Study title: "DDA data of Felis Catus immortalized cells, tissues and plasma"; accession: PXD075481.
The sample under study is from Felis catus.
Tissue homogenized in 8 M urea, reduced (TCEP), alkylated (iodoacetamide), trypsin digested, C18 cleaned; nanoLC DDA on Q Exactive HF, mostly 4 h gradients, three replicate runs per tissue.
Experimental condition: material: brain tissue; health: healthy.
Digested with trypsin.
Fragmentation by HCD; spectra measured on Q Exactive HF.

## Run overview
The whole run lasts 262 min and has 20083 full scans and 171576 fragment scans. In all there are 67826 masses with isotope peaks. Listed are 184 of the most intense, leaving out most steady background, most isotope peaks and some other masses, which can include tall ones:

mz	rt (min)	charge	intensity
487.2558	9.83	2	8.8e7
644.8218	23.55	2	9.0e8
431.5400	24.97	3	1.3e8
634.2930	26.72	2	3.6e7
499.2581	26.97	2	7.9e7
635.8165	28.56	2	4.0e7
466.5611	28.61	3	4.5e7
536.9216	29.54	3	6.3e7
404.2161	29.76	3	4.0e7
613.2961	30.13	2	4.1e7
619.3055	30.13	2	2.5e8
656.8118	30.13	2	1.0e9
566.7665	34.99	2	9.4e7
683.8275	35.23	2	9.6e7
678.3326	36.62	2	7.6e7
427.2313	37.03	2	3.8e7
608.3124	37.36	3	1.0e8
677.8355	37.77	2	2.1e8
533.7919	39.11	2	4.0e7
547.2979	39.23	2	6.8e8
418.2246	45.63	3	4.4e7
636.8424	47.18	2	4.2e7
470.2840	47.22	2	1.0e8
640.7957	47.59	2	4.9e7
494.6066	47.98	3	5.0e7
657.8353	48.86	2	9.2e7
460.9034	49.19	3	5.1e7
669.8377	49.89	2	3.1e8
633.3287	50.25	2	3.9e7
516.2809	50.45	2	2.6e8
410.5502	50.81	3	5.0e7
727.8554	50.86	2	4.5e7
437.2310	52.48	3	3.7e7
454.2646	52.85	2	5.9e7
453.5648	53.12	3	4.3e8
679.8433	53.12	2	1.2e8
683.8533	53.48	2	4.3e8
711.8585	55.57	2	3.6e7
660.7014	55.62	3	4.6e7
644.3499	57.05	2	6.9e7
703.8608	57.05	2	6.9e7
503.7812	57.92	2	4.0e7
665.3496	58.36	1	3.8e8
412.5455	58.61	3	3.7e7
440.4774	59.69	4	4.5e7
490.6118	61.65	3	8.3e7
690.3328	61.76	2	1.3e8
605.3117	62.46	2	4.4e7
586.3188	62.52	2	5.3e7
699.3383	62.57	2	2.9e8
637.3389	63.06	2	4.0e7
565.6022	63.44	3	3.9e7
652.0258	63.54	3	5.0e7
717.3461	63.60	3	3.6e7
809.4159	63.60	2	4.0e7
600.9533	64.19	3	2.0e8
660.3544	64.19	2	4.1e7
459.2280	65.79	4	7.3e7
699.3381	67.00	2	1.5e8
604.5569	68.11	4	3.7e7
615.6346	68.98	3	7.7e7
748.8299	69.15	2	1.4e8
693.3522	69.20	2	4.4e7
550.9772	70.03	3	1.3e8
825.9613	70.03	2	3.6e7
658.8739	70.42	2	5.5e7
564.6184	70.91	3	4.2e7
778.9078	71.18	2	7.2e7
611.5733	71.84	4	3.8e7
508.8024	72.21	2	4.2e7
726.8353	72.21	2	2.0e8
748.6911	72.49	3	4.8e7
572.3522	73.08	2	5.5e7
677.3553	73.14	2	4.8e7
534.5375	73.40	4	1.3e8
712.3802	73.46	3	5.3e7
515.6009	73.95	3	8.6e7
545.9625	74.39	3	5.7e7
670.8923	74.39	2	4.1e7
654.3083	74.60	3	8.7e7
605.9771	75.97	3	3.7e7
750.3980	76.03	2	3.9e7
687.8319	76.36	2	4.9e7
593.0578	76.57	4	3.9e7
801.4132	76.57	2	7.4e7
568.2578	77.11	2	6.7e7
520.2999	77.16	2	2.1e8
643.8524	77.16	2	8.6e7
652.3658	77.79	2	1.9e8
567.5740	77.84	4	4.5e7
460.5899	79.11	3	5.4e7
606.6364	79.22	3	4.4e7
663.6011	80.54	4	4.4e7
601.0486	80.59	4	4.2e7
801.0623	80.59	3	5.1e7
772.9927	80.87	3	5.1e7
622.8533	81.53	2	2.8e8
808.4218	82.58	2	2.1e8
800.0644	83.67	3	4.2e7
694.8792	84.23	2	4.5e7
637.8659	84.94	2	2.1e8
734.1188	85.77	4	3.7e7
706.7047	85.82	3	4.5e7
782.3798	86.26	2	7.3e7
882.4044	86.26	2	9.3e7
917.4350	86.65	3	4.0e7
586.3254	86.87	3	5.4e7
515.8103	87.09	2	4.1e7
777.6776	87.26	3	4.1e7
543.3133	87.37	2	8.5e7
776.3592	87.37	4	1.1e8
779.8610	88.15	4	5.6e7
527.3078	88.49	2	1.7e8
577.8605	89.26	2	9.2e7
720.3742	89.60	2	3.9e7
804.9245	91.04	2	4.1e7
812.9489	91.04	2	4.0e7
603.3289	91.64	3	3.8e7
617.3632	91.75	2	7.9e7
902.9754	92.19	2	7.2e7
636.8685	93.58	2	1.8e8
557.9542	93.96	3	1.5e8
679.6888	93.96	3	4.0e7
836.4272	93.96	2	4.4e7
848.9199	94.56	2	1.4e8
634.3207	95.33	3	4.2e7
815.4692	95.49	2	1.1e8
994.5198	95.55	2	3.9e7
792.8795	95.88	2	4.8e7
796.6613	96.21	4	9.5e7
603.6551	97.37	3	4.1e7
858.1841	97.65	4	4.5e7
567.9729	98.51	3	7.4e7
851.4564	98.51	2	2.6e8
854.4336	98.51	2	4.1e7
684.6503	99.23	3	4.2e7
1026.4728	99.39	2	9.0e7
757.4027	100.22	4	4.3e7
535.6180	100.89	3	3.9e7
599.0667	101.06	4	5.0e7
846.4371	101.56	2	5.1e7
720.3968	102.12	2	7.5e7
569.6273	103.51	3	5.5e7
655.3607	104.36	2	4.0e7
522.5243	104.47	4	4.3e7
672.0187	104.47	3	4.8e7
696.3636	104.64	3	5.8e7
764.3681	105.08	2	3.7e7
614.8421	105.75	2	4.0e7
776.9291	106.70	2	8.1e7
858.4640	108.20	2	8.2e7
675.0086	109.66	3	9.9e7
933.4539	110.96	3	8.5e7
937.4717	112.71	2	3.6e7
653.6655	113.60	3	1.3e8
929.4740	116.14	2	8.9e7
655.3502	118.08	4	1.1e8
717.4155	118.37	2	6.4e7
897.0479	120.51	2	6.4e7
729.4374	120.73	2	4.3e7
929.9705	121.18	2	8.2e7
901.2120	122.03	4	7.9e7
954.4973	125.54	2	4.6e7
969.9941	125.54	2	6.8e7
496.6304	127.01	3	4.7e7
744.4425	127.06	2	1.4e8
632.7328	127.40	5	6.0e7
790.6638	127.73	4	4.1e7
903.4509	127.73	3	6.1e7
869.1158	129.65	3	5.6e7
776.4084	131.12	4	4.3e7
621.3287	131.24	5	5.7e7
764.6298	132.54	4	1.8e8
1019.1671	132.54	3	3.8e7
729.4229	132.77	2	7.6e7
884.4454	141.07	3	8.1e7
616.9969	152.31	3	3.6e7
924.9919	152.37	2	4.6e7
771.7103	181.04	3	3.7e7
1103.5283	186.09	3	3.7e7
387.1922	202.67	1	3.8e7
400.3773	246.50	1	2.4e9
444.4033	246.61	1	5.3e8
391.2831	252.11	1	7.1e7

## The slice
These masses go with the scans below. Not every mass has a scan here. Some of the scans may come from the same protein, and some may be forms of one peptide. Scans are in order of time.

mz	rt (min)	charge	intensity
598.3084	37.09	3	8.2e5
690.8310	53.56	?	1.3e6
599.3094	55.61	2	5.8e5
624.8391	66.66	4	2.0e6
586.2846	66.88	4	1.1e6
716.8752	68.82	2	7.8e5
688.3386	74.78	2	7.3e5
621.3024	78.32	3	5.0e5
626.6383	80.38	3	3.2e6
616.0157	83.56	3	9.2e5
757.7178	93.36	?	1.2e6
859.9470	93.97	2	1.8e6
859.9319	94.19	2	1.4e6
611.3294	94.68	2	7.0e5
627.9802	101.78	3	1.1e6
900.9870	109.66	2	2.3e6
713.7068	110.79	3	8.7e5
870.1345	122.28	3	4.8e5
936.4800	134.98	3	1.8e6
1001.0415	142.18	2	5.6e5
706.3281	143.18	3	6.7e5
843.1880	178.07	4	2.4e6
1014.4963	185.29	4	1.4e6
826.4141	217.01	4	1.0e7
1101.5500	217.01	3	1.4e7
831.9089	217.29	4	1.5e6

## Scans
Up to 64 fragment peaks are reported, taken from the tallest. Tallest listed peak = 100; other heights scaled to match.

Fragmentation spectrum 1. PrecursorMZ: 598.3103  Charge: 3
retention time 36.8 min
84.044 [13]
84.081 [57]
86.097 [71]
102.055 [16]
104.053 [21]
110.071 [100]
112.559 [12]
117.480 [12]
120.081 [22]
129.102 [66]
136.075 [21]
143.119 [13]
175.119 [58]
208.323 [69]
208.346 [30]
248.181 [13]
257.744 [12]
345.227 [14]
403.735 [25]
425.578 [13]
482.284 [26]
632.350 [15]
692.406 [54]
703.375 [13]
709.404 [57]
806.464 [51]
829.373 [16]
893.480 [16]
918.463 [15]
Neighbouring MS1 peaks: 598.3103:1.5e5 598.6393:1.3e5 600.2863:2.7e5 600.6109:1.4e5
What each peak is: 86.097: imm. L/I, 104.053: imm. M, 110.071: imm. H, 175.119: y1, 345.227: y3, 403.735: y8^2, 482.284: y4, 709.404: y7, 806.464: y8, 829.373: b8, 893.480: y9
Potential peptides: {"SSLHSSVMASPGGLHAVR": 0.90}
Protein: PH domain-containing protein (ANLN, A0ABI7WLF1)

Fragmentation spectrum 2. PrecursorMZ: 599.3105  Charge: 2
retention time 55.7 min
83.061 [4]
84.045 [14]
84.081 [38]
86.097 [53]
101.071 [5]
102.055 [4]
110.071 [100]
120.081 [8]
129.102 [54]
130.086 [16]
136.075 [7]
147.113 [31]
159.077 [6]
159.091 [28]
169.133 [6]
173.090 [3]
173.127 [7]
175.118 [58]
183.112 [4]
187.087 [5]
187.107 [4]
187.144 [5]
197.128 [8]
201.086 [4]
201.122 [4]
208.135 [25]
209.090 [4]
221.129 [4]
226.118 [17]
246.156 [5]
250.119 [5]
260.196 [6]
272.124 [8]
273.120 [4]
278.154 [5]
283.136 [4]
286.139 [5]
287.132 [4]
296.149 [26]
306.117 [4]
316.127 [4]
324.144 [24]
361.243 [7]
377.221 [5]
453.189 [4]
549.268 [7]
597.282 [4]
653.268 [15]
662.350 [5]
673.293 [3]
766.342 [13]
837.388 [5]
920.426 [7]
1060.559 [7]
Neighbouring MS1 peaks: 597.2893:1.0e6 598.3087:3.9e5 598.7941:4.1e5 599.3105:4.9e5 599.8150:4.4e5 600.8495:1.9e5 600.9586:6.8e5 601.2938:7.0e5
What each peak is: 84.045: imm. E-18, 84.081: imm. K-17, 86.097: imm. L/I, 102.055: imm. E, 110.071: imm. H, 129.102: y1-18, 130.086: y1-17, 147.113: y1, 159.091: imm. W, 173.090: int. AT, 201.086: int. EA, 260.196: y2, 296.149: a2, 316.127: int. WE, 324.144: b2, 361.243: y3, 453.189: b3, 653.268: b5, 766.342: b6, 837.388: b7, 920.426: b8-18, 1060.559: y9
Potential peptides: {"HWEAELATLK": 0.99}
Protein: WH1 domain-containing protein (HOMER1, A0ABI7YFU2)

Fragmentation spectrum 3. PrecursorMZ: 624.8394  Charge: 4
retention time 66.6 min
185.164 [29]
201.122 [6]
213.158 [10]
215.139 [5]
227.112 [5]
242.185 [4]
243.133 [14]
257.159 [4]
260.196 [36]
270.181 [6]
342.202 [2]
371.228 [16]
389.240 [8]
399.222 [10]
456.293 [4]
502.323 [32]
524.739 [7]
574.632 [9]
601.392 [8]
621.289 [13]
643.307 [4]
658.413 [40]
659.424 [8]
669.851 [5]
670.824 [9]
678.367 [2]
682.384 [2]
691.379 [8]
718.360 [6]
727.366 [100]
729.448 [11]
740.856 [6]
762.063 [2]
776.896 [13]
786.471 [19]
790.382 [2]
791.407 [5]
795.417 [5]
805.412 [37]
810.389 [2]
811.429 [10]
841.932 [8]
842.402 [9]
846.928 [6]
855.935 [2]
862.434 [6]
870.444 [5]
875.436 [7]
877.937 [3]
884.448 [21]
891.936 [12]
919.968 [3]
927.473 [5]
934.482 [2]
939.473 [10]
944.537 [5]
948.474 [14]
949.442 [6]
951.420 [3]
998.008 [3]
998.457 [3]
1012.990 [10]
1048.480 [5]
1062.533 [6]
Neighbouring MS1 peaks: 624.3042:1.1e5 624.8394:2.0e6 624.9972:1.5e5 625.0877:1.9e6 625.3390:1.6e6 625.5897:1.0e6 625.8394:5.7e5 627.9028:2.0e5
What each peak is: 185.164: a2, 213.158: b2, 215.139: int. EL-28, 242.185: y2-18, 243.133: int. EL, 260.196: y2, 270.181: int. GVL, 342.202: int. VLE, 371.228: y3-18, 389.240: y3, 399.222: int. GVLE, 456.293: b4, 502.323: y4, 601.392: y5, 658.413: y6, 669.851: b11^2, 682.384: b6, 718.360: b12-18^2, 727.366: b12^2, 729.448: y7, 762.063: y21^3, 776.896: b13^2, 786.471: y8, 805.412: b14^2, 811.429: b7, 846.928: b15-18^2, 855.935: b15^2, 875.436: b16-18^2, 884.448: b16^2, 919.968: b17^2, 939.473: b18-18^2, 944.537: y10, 948.474: b18^2, 998.008: b19^2
Potential peptides: {"IVSRPEELREEDVGTGAGVLEIK": 0.99}
Protein: T-complex protein 1 subunit gamma (CCT3, A0ABI7XF76)

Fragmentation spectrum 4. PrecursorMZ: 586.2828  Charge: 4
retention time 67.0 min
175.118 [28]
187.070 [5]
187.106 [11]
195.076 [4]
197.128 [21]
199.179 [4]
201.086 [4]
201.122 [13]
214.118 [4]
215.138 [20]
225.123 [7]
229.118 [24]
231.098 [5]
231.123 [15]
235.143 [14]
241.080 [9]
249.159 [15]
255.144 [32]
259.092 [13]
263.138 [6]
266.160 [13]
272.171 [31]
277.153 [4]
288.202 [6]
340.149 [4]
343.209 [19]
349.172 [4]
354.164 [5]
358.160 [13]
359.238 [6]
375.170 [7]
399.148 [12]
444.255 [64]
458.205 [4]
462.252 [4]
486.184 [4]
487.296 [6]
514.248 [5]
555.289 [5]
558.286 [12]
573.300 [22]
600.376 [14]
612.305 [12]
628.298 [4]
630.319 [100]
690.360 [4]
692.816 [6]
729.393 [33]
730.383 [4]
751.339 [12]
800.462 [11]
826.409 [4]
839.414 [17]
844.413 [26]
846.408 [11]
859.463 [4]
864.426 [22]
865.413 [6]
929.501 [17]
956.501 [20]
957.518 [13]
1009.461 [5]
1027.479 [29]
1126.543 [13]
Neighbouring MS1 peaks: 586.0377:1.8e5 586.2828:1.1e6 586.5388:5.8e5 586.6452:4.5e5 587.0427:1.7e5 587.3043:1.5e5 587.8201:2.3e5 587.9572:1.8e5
What each peak is: 175.118: y1, 187.070: int. DA, 201.122: int. SL, 214.118: y4-17^2, 229.118: int. VE, 231.098: int. ET, 235.143: int. YV-28, 241.080: int. EE-18, 249.159: int. LY-28, 255.144: y2-17, 259.092: int. EE, 263.138: int. YV, 266.160: b2, 272.171: y2, 277.153: int. LY, 340.149: int. VEE-18, 343.209: y3, 358.160: int. VEE, 399.148: int. PDAD, 444.255: y4, 486.184: int. PDADS, 514.248: b9^2, 555.289: y5-18, 573.300: y5, 612.305: y6-18, 628.298: b11^2, 630.319: y6, 692.816: b12^2, 729.393: y7, 751.339: b7, 826.409: y8-18, 839.414: y15^2, 844.413: y8, 846.408: b8-18, 864.426: b8, 957.518: y9, 1009.461: b9-18, 1027.479: b9, 1126.543: b10
Potential peptides: {"KHPDADSLYVEEIDVGETAPR at M+1": 0.99}
Protein: tRNA-binding domain-containing protein (AIMP1, A0ABI7ZJ97)

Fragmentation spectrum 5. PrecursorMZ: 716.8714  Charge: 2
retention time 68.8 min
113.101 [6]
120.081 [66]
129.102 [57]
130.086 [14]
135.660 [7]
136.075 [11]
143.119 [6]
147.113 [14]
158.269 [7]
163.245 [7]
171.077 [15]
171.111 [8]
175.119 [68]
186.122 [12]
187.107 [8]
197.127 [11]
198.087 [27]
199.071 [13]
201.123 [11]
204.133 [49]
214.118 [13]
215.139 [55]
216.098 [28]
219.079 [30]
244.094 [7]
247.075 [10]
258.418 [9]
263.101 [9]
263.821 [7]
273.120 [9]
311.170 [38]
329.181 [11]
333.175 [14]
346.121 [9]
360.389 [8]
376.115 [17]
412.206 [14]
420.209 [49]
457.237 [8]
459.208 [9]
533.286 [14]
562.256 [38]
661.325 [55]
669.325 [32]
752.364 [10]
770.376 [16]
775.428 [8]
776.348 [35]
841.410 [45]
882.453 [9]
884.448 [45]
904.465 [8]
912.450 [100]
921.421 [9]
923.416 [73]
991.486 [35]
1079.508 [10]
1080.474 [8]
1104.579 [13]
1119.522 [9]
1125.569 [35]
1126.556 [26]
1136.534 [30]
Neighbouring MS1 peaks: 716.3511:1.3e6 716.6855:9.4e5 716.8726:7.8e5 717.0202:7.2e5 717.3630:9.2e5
What each peak is: 129.102: y1-18, 130.086: y1-17, 147.113: y1, 186.122: y2-18, 187.107: y2-17, 198.087: b2-18, 199.071: b2-17, 204.133: y2, 216.098: b2, 311.170: b3-18, 329.181: b3, 333.175: y3, 346.121: int. SEE, 420.209: y4, 459.208: int. ISEE, 533.286: y5, 775.428: y7, 882.453: b8-18, 904.465: y8, 991.486: y9, 1104.579: y10
Potential peptides: {"QSIISEELISEGK": 0.99}
Protein: Nudix hydrolase domain-containing protein (NUDT5, A0ABI7Z1V7)

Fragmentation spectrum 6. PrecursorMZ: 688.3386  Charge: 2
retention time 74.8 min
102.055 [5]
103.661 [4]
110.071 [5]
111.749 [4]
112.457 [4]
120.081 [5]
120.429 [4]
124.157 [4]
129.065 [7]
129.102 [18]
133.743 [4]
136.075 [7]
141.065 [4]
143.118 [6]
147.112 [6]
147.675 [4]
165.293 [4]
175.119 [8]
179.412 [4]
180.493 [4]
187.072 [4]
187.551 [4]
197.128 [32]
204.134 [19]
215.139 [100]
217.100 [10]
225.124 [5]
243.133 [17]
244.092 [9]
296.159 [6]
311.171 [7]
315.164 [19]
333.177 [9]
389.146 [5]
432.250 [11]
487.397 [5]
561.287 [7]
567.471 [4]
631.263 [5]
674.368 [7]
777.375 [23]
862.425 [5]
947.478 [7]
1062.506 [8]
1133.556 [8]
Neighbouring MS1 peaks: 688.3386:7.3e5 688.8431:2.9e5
What each peak is: 102.055: a1, 129.102: y1-18, 147.112: y1, 187.072: int. AD, 204.134: y2, 215.139: a2, 217.100: int. LC, 225.124: b2-18, 243.133: b2, 244.092: int. ADG, 296.159: b3-18, 315.164: y3-18, 333.177: y3, 389.146: int. DGLC, 432.250: y4, 561.287: y5, 674.368: y6, 777.375: y7, 947.478: y9, 1062.506: y10, 1133.556: y11
Potential peptides: {"EIADGLCLEVEGK": 0.99}
Protein: Translationally-controlled tumor protein (TPT1, A0ABI7ZQR2)

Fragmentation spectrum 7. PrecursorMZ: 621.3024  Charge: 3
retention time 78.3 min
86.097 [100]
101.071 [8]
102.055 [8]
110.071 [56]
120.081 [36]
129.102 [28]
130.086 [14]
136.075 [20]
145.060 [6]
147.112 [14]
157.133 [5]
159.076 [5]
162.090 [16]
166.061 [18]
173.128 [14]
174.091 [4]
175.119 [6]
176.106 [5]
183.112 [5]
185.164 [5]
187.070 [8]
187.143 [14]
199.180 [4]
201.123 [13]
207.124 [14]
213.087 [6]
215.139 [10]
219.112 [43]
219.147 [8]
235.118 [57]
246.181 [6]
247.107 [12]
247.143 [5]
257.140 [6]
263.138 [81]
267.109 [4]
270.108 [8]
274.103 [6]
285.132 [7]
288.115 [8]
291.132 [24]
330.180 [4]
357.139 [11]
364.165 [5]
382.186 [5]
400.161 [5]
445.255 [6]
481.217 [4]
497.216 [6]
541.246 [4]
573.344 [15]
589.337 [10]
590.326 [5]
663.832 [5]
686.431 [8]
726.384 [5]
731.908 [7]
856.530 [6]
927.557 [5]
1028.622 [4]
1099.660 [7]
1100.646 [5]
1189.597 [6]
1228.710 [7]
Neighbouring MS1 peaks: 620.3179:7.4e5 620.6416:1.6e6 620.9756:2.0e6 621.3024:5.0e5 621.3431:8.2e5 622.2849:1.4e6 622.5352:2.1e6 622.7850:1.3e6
What each peak is: 86.097: imm. L/I, 102.055: imm. E, 110.071: imm. H, 129.102: y1-18, 130.086: y1-17, 136.075: imm. Y, 147.112: y1, 173.128: y3^2, 246.181: y2, 726.384: b7
Potential peptides: {"TTVISHSYC[+57.0215]EHMAVVK": 0.80, "TVTISHSYC[+57.0215]EHMAVVK": 0.10}
Protein: Olfactory receptor (OR52A5, A0ABI7XBI0), if the peptide is right

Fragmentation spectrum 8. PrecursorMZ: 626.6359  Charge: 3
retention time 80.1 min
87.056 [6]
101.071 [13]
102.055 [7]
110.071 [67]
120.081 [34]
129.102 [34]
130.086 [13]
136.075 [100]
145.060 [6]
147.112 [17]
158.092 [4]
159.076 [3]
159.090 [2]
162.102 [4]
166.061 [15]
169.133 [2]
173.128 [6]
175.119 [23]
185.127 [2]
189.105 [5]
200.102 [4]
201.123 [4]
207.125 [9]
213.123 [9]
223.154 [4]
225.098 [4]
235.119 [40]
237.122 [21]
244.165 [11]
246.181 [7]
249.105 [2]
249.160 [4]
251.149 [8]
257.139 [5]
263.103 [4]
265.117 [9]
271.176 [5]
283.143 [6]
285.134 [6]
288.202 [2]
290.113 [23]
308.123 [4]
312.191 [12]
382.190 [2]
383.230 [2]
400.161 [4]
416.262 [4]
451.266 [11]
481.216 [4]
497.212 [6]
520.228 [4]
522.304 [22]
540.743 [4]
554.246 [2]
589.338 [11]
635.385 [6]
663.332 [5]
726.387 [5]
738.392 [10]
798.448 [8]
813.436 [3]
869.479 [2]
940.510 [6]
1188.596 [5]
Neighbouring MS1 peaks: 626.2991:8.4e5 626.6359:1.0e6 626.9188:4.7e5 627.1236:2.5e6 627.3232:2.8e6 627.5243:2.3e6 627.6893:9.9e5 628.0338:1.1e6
What each peak is: 102.055: imm. E, 110.071: imm. H, 129.102: y1-18, 130.086: y1-17, 136.075: imm. Y, 147.112: y1, 173.128: y3^2, 246.181: y2, 726.387: b7
Potential peptides: {"TTVISHSYC[+57.0215]EHM[+15.9949]AVVK": 0.60}
Protein: Olfactory receptor (OR52A5, A0ABI7XBI0), if the peptide is right

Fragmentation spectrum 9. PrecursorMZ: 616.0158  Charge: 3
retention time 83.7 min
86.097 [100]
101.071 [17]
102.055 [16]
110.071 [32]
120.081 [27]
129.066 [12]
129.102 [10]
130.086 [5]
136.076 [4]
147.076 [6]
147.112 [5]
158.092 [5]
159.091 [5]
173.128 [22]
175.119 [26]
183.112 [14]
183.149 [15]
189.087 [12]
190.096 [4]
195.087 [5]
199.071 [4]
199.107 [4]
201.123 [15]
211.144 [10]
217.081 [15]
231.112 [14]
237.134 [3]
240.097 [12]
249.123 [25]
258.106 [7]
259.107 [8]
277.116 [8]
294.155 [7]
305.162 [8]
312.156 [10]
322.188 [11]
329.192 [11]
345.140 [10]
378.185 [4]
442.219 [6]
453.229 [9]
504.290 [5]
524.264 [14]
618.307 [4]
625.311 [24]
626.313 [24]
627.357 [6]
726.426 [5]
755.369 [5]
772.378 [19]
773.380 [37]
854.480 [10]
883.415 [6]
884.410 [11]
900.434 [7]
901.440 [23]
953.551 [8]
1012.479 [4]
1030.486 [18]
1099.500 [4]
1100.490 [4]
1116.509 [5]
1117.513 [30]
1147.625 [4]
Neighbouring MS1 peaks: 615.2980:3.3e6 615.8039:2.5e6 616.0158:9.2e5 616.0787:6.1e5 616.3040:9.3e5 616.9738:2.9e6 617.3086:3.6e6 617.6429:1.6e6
What each peak is: 86.097: imm. L/I, 101.071: imm. Q, 102.055: a1, 110.071: imm. H, 120.081: imm. F, 158.092: y1-17, 175.119: y1, 249.123: a2, 259.107: b2-18, 277.116: b2, 294.155: int. VGH, 329.192: y3, 504.290: int. PLVGH, 627.357: y6, 726.426: y7, 854.480: y8, 953.551: y9, 1147.625: y11
Potential peptides: {"EFLPLVGHVQVAQVPGR": 0.99}
Protein: Hydroxypyruvate isomerase (putative) (HYI, A0ABI8AF89)

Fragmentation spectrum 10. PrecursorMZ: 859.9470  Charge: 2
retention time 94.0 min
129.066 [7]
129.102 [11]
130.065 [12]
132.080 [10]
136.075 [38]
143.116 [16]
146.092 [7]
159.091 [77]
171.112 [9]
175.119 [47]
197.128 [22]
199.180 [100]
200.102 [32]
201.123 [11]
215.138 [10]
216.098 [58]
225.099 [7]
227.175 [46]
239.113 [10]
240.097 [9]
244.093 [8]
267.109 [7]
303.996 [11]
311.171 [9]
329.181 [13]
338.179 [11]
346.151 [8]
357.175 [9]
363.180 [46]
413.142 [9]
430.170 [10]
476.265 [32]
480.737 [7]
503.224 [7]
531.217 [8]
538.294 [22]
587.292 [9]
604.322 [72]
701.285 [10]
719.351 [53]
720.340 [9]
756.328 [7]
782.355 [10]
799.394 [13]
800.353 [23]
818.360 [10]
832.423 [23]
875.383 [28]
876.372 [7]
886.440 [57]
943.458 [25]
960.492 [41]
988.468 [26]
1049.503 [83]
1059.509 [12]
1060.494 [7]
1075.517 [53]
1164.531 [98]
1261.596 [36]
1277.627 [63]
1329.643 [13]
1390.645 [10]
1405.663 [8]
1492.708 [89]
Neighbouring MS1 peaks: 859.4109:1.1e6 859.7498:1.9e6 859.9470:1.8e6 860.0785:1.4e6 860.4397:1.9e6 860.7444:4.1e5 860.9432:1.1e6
What each peak is: 136.075: imm. Y, 199.180: a2, 227.175: b2, 311.171: int. ISQ-18, 329.181: int. ISQ, 338.179: y2, 357.175: int. QLD, 538.294: y4, 799.394: y6, 886.440: y7, 1049.503: y8, 1164.531: y9, 1277.627: y10, 1405.663: y11, 1492.708: y12
Potential peptides: {"IISQLDYSNFSIRY": 0.99}
Protein: acylphosphatase (ACYP2, A0ABI7VRA8)
Another precursor seems to contribute: YTEHSTVGLAQQWDQLDQLGMR [z=3] - 175.119: y1, 363.180: y3, 476.265: y4, 531.217: b4, 604.322: y5, 719.351: y6, 875.383: b8, 960.492: y8, 988.468: b9, 1059.509: b10, 1075.517: y9, 1261.596: y10

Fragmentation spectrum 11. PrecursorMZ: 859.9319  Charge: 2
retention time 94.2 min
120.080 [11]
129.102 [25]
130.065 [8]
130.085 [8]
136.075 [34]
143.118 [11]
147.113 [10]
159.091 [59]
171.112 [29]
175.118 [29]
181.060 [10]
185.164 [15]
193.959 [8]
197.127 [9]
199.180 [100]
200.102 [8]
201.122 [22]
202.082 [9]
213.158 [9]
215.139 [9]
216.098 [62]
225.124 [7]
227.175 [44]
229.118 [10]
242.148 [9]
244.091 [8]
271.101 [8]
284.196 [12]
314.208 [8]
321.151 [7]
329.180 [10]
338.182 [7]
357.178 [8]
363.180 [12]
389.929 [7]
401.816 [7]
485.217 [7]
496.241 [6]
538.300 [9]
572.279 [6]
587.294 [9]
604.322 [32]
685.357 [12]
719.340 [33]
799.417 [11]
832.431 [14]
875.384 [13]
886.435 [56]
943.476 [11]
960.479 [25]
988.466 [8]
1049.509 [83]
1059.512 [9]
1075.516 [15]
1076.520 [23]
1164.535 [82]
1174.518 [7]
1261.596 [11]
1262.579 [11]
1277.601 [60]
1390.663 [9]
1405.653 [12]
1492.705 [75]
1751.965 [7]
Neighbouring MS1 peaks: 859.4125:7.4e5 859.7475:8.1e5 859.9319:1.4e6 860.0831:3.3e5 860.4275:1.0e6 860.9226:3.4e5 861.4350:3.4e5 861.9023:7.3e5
The same precursor as scan 10 and at about the same time. Shared peaks include scan 10's y2, y4, y7, y8, y9, y10, y11 and y12.
What each peak is: 120.080: imm. F, 136.075: imm. Y, 199.180: a2, 201.122: int. IS, 202.082: int. SN, 216.098: int. SQ, 227.175: b2, 229.118: int. LD, 242.148: int. QL, 314.208: b3, 321.151: y2-17, 329.180: int. ISQ, 338.182: y2, 357.178: int. QLD, 538.300: y4, 685.357: y5, 799.417: y6, 886.435: y7, 1049.509: y8, 1164.535: y9, 1277.601: y10, 1405.653: y11, 1492.705: y12
Potential peptides: {"IISQLDYSNFSIRY": 0.99}
Protein: acylphosphatase (ACYP2, A0ABI7VRA8)
Another precursor seems to contribute: YTEHSTVGLAQQWDQLDQLGMR [z=3] - 175.118: y1, 363.180: y3, 604.322: y5, 832.431: y7, 875.384: b8, 988.466: b9, 1059.512: b10, 1075.516: y9, 1261.596: y10

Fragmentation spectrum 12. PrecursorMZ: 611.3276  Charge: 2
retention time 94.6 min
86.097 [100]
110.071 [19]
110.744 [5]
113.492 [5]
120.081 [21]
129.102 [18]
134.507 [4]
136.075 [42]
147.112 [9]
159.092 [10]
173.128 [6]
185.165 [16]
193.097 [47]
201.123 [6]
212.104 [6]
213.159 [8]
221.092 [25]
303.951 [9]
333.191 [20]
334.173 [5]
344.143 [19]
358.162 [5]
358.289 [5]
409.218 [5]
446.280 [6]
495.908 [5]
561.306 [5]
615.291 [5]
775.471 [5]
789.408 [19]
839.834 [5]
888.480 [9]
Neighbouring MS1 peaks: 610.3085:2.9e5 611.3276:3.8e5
What each peak is: 86.097: imm. L/I, 129.102: y1-18, 136.075: imm. Y, 147.112: y1, 159.092: imm. W, 185.165: int. IV-28, 193.097: a2, 213.159: int. IV, 221.092: b2, 333.191: y2, 334.173: b3, 344.143: int. VED, 358.162: int. EDL, 446.280: y3, 561.306: y4, 789.408: y6, 888.480: y7
Potential peptides: {"GYIVVEDLWK": 0.99}
Protein: MICOS complex subunit (APOO, A0ABI7VXA9)

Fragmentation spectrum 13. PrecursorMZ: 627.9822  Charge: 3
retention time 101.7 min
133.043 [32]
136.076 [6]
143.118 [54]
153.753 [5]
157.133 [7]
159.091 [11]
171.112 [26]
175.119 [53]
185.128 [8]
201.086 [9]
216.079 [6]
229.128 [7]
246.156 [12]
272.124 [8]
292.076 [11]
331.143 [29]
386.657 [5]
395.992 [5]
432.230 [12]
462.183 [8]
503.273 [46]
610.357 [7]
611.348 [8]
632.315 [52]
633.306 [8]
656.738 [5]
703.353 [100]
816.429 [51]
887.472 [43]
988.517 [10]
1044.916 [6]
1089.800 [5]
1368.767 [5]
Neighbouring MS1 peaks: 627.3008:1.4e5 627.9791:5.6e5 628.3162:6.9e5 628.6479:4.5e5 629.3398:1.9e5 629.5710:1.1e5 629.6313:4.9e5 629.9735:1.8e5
What each peak is: 133.043: imm. C(cam), 143.118: a2, 159.091: imm. W, 171.112: b2, 175.119: y1, 201.086: int. EA, 229.128: y2-17, 246.156: y2, 292.076: int. C[+57.0215]M, 331.143: b3, 462.183: b4, 503.273: y4, 632.315: y5
Potential peptides: {"AVC[+57.0215]MLSNTTAVVEAWAR at M+3": 0.95}
Protein: a variant or close relative of Tubulin alpha chain (TUBA4A, A0ABI8A487)

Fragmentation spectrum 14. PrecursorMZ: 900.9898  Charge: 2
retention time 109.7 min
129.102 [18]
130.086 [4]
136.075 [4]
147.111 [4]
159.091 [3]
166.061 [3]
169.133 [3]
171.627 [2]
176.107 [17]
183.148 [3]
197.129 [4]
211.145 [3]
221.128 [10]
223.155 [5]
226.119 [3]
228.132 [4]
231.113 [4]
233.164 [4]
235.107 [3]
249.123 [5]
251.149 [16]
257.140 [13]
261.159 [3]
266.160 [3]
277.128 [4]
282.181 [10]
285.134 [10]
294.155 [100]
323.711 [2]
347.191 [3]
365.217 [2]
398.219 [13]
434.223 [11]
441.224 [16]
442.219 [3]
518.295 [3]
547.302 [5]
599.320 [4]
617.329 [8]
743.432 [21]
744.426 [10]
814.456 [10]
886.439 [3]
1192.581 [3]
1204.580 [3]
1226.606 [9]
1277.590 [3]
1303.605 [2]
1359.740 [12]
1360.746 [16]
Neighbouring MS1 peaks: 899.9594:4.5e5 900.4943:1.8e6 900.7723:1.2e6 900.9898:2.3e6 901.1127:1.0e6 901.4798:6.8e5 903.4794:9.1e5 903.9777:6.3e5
What each peak is: 129.102: y1-18, 130.086: y1-17, 136.075: imm. Y, 147.111: y1, 223.155: a2, 251.149: b2, 347.191: y3, 398.219: b3, 434.223: y4, 743.432: y7
Potential peptides: {"IHFPLVTYSPIVSAEK": 0.90}
Protein: a variant or close relative of Tubulin alpha chain (TUBA4A, A0ABI8A487)

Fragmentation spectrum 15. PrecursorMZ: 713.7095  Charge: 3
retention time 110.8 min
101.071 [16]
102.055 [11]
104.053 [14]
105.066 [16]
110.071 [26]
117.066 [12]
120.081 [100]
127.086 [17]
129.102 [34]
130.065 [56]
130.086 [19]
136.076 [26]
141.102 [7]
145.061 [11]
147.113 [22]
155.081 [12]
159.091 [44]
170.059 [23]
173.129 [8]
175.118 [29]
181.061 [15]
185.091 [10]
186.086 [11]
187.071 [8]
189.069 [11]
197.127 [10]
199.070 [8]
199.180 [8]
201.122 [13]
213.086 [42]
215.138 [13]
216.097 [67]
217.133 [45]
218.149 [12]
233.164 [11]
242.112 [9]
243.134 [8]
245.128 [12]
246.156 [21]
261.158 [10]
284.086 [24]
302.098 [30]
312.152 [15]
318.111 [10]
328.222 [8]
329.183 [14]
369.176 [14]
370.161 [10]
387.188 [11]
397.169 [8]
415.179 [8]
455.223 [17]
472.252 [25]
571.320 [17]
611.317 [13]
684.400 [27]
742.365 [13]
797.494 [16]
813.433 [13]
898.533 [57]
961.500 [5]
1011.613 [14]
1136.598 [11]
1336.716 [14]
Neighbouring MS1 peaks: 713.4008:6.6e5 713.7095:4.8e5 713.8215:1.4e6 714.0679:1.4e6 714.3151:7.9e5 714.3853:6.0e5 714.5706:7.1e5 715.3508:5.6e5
What each peak is: 101.071: imm. Q, 102.055: imm. E, 120.081: imm. F, 129.102: y1-18, 130.086: y1-17, 136.076: imm. Y, 147.113: y1, 199.070: b2-17, 201.122: y2-17, 216.097: b2, 218.149: y2, 312.152: b3-17, 329.183: b3, 961.500: b16^2, 1136.598: y9, 1336.716: y11
Potential peptides: {"SQLYPDVSLEEFRPFLAK": 0.90}
Protein: COMM domain-containing protein 1 (COMMD1, A0ABI7VR59)
Another precursor seems to contribute: EGDLITLLVPEAR [z=2] - 175.118: y1, 187.071: b2, 246.156: y2, 302.098: b3, 415.179: b4, 472.252: y4, 571.320: y5, 684.400: y6, 898.533: y8, 1011.613: y9

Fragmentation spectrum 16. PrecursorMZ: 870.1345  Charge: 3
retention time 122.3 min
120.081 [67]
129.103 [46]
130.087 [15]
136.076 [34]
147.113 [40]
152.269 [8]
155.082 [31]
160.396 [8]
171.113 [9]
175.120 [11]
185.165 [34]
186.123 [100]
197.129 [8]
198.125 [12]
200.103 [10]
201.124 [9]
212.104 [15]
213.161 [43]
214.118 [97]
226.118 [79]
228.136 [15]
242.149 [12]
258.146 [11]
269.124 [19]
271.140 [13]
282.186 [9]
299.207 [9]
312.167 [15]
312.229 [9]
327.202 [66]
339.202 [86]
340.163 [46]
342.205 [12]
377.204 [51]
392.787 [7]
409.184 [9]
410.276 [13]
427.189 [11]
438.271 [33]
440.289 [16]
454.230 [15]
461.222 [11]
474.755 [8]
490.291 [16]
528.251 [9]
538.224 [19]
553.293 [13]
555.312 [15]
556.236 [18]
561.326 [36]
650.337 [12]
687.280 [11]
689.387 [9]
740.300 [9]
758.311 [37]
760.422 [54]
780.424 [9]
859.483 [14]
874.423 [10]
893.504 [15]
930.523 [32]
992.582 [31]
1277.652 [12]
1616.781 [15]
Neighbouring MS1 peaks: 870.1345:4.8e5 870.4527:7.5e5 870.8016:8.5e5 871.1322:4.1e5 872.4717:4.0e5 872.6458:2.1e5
What each peak is: 129.103: y1-18, 130.087: y1-17, 147.113: y1, 155.082: int. PG, 171.113: int. AV, 185.165: int. VL-28, 186.123: a2, 197.129: int. VP, 198.125: int. PQ-28, 200.103: int. AQ, 212.104: int. PGG, 213.161: int. VL, 214.118: b2, 226.118: int. PQ, 242.149: int. QL, 258.146: y2-18, 269.124: int. PGGG, 271.140: int. AQA, 299.207: a3, 327.202: b3, 339.202: int. PQL, 340.163: int. PGGGA, 342.205: int. LLD, 377.204: y3, 438.271: int. PQLV, 440.289: b4, 454.230: int. LDPQ, 490.291: y4, 555.312: b5, 561.326: y5, 689.387: y6, 760.422: y7, 780.424: b7, 859.483: y8, 893.504: b8, 930.523: y9, 992.582: b9, 1277.652: y12, 1616.781: y17
Potential peptides: {"NVLLDPQLVPGGGASEMAVAQALTEK": 0.99}
Protein: T-complex protein 1 subunit gamma (CCT3, A0ABI7XF76)

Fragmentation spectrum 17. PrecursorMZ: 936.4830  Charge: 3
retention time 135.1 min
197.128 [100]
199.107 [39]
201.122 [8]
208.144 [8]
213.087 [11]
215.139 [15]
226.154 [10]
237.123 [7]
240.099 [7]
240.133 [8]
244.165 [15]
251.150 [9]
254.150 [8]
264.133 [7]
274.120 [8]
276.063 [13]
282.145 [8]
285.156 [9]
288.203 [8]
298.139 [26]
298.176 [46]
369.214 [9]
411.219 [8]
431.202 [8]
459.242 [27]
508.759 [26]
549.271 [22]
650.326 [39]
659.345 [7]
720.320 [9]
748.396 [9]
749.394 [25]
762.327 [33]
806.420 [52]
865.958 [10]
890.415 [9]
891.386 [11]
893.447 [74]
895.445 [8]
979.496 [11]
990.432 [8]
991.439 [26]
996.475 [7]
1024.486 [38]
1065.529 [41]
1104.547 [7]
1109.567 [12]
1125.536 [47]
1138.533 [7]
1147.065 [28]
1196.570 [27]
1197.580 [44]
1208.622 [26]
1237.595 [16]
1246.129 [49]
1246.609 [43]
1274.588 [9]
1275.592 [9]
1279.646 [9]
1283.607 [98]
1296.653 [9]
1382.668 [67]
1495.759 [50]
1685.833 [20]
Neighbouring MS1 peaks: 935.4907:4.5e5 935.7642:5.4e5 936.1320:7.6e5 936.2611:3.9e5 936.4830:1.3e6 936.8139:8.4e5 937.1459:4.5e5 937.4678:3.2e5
What each peak is: no ion series assigned
Potential peptides: not identified

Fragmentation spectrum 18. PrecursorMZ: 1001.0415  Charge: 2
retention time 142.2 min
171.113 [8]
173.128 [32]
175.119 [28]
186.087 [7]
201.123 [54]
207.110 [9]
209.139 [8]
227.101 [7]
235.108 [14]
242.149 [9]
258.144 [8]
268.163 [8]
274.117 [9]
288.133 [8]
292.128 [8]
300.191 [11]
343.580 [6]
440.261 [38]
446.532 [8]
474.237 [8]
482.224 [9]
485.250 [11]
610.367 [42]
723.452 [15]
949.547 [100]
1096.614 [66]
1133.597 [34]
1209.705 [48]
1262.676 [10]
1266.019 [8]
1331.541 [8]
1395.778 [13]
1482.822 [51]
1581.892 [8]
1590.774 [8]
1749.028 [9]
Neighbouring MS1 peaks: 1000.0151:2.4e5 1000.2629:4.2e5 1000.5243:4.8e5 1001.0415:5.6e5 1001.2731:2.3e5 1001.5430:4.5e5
What each peak is: 171.113: int. GL, 175.119: y1, 186.087: int. AN, 207.110: a2, 227.101: int. PE, 235.108: b2, 268.163: int. LPG, 274.117: int. SW, 288.133: b3-18, 610.367: y6, 723.452: y7, 949.547: y9, 1096.614: y10, 1209.705: y11, 1395.778: y12, 1482.822: y13, 1581.892: y14
Potential peptides: {"FSANVSWLFPELPGLPAR": 0.99}
Protein: Hydroxypyruvate isomerase (putative) (HYI, A0ABI8AF89)

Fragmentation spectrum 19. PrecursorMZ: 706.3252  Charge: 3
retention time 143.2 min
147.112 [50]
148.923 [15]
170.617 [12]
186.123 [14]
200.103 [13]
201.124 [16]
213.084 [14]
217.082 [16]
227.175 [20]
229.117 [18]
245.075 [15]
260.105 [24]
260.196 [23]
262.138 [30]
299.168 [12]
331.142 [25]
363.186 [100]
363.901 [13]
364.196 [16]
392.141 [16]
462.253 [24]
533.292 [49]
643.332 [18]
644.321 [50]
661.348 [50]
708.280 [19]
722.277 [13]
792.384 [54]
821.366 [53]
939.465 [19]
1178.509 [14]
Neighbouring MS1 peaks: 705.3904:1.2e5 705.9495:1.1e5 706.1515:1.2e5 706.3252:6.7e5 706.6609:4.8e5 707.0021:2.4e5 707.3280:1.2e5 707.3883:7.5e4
What each peak is: 147.112: y1, 186.123: b2, 200.103: int. QA, 201.124: int. VT, 217.082: int. TD, 227.175: int. LL, 229.117: int. DL, 245.075: int. DE, 260.105: int. MQ, 262.138: y2, 299.168: int. QAV, 331.142: int. MQA, 363.186: y3, 392.141: int. DEF, 462.253: y4, 533.292: y5, 643.332: y6-18, 644.321: y6-17, 661.348: y6, 708.280: b6, 792.384: y7, 821.366: b7, 1178.509: b10
Potential peptides: {"GKEYDDLLDEFMQAVTDK": 0.99}
Protein: Malic enzyme (ME3, A0ABI7YKI8)

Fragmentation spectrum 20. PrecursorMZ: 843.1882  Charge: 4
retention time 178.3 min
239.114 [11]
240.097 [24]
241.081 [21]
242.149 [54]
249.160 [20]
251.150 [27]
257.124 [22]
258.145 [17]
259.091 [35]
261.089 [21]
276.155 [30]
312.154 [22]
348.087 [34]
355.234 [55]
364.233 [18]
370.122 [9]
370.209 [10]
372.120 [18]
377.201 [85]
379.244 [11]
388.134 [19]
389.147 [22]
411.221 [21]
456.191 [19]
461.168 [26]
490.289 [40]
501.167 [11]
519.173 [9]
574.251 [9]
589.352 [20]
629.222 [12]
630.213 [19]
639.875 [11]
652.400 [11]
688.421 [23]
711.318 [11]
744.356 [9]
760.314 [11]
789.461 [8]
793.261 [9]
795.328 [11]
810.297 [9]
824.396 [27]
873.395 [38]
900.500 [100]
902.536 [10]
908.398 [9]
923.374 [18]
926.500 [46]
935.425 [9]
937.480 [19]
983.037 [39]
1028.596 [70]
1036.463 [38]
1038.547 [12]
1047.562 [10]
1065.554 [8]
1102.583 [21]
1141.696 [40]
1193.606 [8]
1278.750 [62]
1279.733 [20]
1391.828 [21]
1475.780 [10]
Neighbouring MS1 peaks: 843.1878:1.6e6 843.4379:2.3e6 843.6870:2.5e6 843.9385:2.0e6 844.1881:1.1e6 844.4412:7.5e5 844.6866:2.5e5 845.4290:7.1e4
What each peak is: 241.081: int. EE-18, 242.149: int. LQ, 251.150: int. IH, 257.124: int. QQ, 258.145: y2-18, 259.091: int. EE, 261.089: int. ME, 276.155: y2, 312.154: int. PDV, 348.087: int. CED, 355.234: b3, 364.233: int. IIH, 370.122: int. EEE-18, 370.209: int. IQQ, 377.201: y3, 379.244: int. HLK, 388.134: int. EEE, 389.147: int. QME, 411.221: int. PDVV, 461.168: int. LCED, 490.289: y4, 519.173: int. MEEE, 589.352: y5, 639.875: y11^2, 688.421: y6, 744.356: b6, 873.395: b7, 900.500: y8, 926.500: y16^2, 983.037: y17^2, 1028.596: y9, 1036.463: b8, 1038.547: y18-17^2, 1102.583: y19-17^2, 1141.696: y10, 1278.750: y11, 1391.828: y12
Potential peptides: {"ILQMEEEYIQQLCEDIIHLKPDVVITEK": 0.99}
Protein: T-complex protein 1 subunit gamma (CCT3, A0ABI7XF76)

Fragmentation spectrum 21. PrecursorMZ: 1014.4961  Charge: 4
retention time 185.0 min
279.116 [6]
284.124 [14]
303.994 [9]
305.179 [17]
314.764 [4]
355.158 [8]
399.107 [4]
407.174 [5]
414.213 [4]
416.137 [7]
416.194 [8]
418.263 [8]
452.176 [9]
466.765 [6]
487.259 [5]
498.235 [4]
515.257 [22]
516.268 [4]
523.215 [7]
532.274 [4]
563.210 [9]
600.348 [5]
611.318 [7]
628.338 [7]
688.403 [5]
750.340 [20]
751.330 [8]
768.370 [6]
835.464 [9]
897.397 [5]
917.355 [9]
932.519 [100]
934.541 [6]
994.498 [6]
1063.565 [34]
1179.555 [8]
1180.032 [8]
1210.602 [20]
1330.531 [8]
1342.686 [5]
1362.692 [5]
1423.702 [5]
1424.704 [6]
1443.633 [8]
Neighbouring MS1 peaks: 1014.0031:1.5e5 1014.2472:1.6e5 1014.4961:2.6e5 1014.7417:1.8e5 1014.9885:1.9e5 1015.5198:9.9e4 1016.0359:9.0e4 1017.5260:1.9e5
What each peak is: 279.116: int. MF, 284.124: b3, 305.179: y3, 355.158: int. PQE, 407.174: int. QMF, 414.213: int. IYH, 416.194: int. PFGN, 418.263: y4, 452.176: b5-18, 466.765: y9^2, 515.257: int. PFGNV, 523.215: b6-18, 532.274: y10^2, 688.403: y7, 750.340: b8-18, 751.330: b8-17, 835.464: y8, 897.397: b9-18, 932.519: y9, 1063.565: y10, 1179.555: b21^2, 1423.702: b13-18, 1424.704: b13-17
Potential peptides: {"EGPEGANLFIYHLPQEFGDQDILQMFMPFGNVISAK at M+2": 0.50}
Protein: RRM domain-containing protein (CELF2, A0ABI7XLR5), if the peptide is right

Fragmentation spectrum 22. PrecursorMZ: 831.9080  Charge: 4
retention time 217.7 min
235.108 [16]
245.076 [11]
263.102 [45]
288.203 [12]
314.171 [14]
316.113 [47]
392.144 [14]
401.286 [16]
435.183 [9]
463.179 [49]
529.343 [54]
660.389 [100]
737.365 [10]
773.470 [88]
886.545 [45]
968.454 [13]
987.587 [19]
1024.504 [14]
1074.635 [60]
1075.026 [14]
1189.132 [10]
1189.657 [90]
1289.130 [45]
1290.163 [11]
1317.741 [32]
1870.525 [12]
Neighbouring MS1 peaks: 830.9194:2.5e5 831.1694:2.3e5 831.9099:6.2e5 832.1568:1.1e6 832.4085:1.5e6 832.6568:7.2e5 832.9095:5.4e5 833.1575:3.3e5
What each peak is: 235.108: int. FD-28, 245.076: int. DE, 263.102: int. FD, 288.203: y2, 314.171: int. EAI, 316.113: int. DEA, 392.144: int. FDE, 401.286: y3, 435.183: b4, 463.179: int. AFDE, 529.343: y4, 660.389: y5, 773.470: y6, 886.545: y7, 987.587: y8, 1024.504: y17^2, 1074.635: y9, 1075.026: y18^2, 1189.657: y10, 1289.130: y22^2, 1317.741: y11
Potential peptides: {"TAFDEAIAELDTLSEESYKDSTLIMQLLR with a sodium ion in place of a proton (+21.982 Da) (unlocalised)": 0.90}
Protein: 14-3-3 domain-containing protein (YWHAZ, A0ABI7YZZ8)

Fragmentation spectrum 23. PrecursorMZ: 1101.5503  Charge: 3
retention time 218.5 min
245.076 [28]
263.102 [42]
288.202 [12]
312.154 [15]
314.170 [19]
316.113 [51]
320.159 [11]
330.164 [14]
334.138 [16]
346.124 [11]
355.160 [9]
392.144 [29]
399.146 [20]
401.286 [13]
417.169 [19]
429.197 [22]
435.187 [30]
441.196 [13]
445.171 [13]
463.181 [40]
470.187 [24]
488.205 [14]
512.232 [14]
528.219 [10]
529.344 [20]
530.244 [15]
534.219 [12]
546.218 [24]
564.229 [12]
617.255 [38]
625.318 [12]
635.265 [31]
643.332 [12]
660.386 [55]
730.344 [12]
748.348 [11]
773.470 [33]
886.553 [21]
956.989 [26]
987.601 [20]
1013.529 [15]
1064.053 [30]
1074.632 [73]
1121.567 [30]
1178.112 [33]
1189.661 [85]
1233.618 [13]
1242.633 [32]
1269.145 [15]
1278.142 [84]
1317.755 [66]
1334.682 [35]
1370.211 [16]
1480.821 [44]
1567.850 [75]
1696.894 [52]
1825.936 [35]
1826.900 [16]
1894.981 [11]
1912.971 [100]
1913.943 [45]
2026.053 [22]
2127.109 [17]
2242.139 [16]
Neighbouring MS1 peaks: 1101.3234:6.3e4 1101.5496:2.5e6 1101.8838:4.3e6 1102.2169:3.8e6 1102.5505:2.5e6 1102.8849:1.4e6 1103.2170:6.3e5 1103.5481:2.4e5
Against scan 22, this peptide measures about 21.97 Da lighter. Recurring here: scan 22's y4, y5, y6, y7, y8, y9, y10 and y11. Shifted by that mass, divided by the ion's charge: scan 22's y17^2 to 1013.529, y18^2 to 1064.053, y22^2 to 1278.142.
What each peak is: 245.076: int. DE, 263.102: int. FD, 288.202: y2, 312.154: int. LDT-18, 314.170: int. EAI, 316.113: int. DEA, 320.159: b3, 330.164: int. LDT, 334.138: int. AFD, 346.124: int. SEE, 392.144: int. FDE, 401.286: y3, 429.197: int. DEAI, 435.187: b4, 463.181: int. AFDE, 529.344: y4, 546.218: b5-18, 564.229: b5, 617.255: b6-18, 635.265: b6, 660.386: y5, 730.344: b7-18, 748.348: b7, 773.470: y6, 886.553: y7, 956.989: y16^2, 987.601: y8, 1013.529: y17^2, 1064.053: y18^2, 1074.632: y9, 1121.567: y19^2, 1178.112: y20^2, 1189.661: y10, 1233.618: y21-18^2, 1242.633: y21^2, 1269.145: y22-18^2, 1278.142: y22^2, 1317.755: y11, 1334.682: y23^2, 1370.211: y24^2, 1480.821: y12, 1567.850: y13, 1696.894: y14, 1825.936: y15, 1912.971: y16, 2026.053: y17, 2127.109: y18, 2242.139: y19
Potential peptides: {"TAFDEAIAELDTLSEESYKDSTLIMQLLR": 0.99}
Protein: 14-3-3 domain-containing protein (YWHAZ, A0ABI7YZZ8)

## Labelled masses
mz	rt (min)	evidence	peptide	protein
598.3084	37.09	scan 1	SSLHSSVMASPGGLHAVR	ANLN
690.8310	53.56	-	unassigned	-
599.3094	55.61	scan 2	HWEAELATLK	HOMER1
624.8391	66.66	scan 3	IVSRPEELREEDVGTGAGVLEIK	CCT3
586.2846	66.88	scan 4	KHPDADSLYVEEIDVGETAPR at M+1	AIMP1
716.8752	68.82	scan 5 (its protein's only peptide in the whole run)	QSIISEELISEGK	NUDT5 (rests on one peptide)
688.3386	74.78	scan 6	EIADGLCLEVEGK	TPT1
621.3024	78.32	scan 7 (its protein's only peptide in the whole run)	TTVISHSYC[+57.0215]EHMAVVK (uncertain)	OR52A5, if the peptide is right (rests on one peptide)
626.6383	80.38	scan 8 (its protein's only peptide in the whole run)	TTVISHSYC[+57.0215]EHM[+15.9949]AVVK (uncertain)	OR52A5, if the peptide is right (rests on one peptide)
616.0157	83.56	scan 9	EFLPLVGHVQVAQVPGR	HYI
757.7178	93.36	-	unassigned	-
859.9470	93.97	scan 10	IISQLDYSNFSIRY	ACYP2
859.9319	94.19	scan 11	IISQLDYSNFSIRY	ACYP2
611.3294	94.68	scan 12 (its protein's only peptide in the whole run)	GYIVVEDLWK	APOO (rests on one peptide)
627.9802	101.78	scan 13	AVC[+57.0215]MLSNTTAVVEAWAR at M+3	a variant or close relative of TUBA4A
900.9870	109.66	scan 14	IHFPLVTYSPIVSAEK	a variant or close relative of TUBA4A
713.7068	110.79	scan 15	SQLYPDVSLEEFRPFLAK	COMMD1
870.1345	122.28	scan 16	NVLLDPQLVPGGGASEMAVAQALTEK	CCT3
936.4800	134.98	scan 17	unassigned	-
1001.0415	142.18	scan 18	FSANVSWLFPELPGLPAR	HYI
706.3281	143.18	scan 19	GKEYDDLLDEFMQAVTDK	ME3
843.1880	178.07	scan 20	ILQMEEEYIQQLCEDIIHLKPDVVITEK	CCT3
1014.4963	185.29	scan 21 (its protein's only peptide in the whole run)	EGPEGANLFIYHLPQEFGDQDILQMFMPFGNVISAK at M+2 (only a guess)	CELF2, if the peptide is right (rests on one peptide)
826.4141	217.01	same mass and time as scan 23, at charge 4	TAFDEAIAELDTLSEESYKDSTLIMQLLR	YWHAZ
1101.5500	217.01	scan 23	TAFDEAIAELDTLSEESYKDSTLIMQLLR	YWHAZ
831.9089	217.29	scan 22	TAFDEAIAELDTLSEESYKDSTLIMQLLR, carrying a sodium ion in place of a proton (+21.982 Da) at an undetermined site	YWHAZ

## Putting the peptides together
- Scans 3, 16 and 20: 3 peptides of T-complex protein 1 subunit gamma (CCT3, A0ABI7XF76). These scans cover residues 267-294, 331-353 and 400-425 of its 545 residues.
- Scans 9 and 18: 2 peptides of Hydroxypyruvate isomerase (putative) (HYI, A0ABI8AF89). These scans cover residues 6-23 and 289-305 of its 363 residues.
- Scans 13 and 14: 2 peptides of Tubulin alpha chain (TUBA4A, A0ABI8A487) or of its close relatives.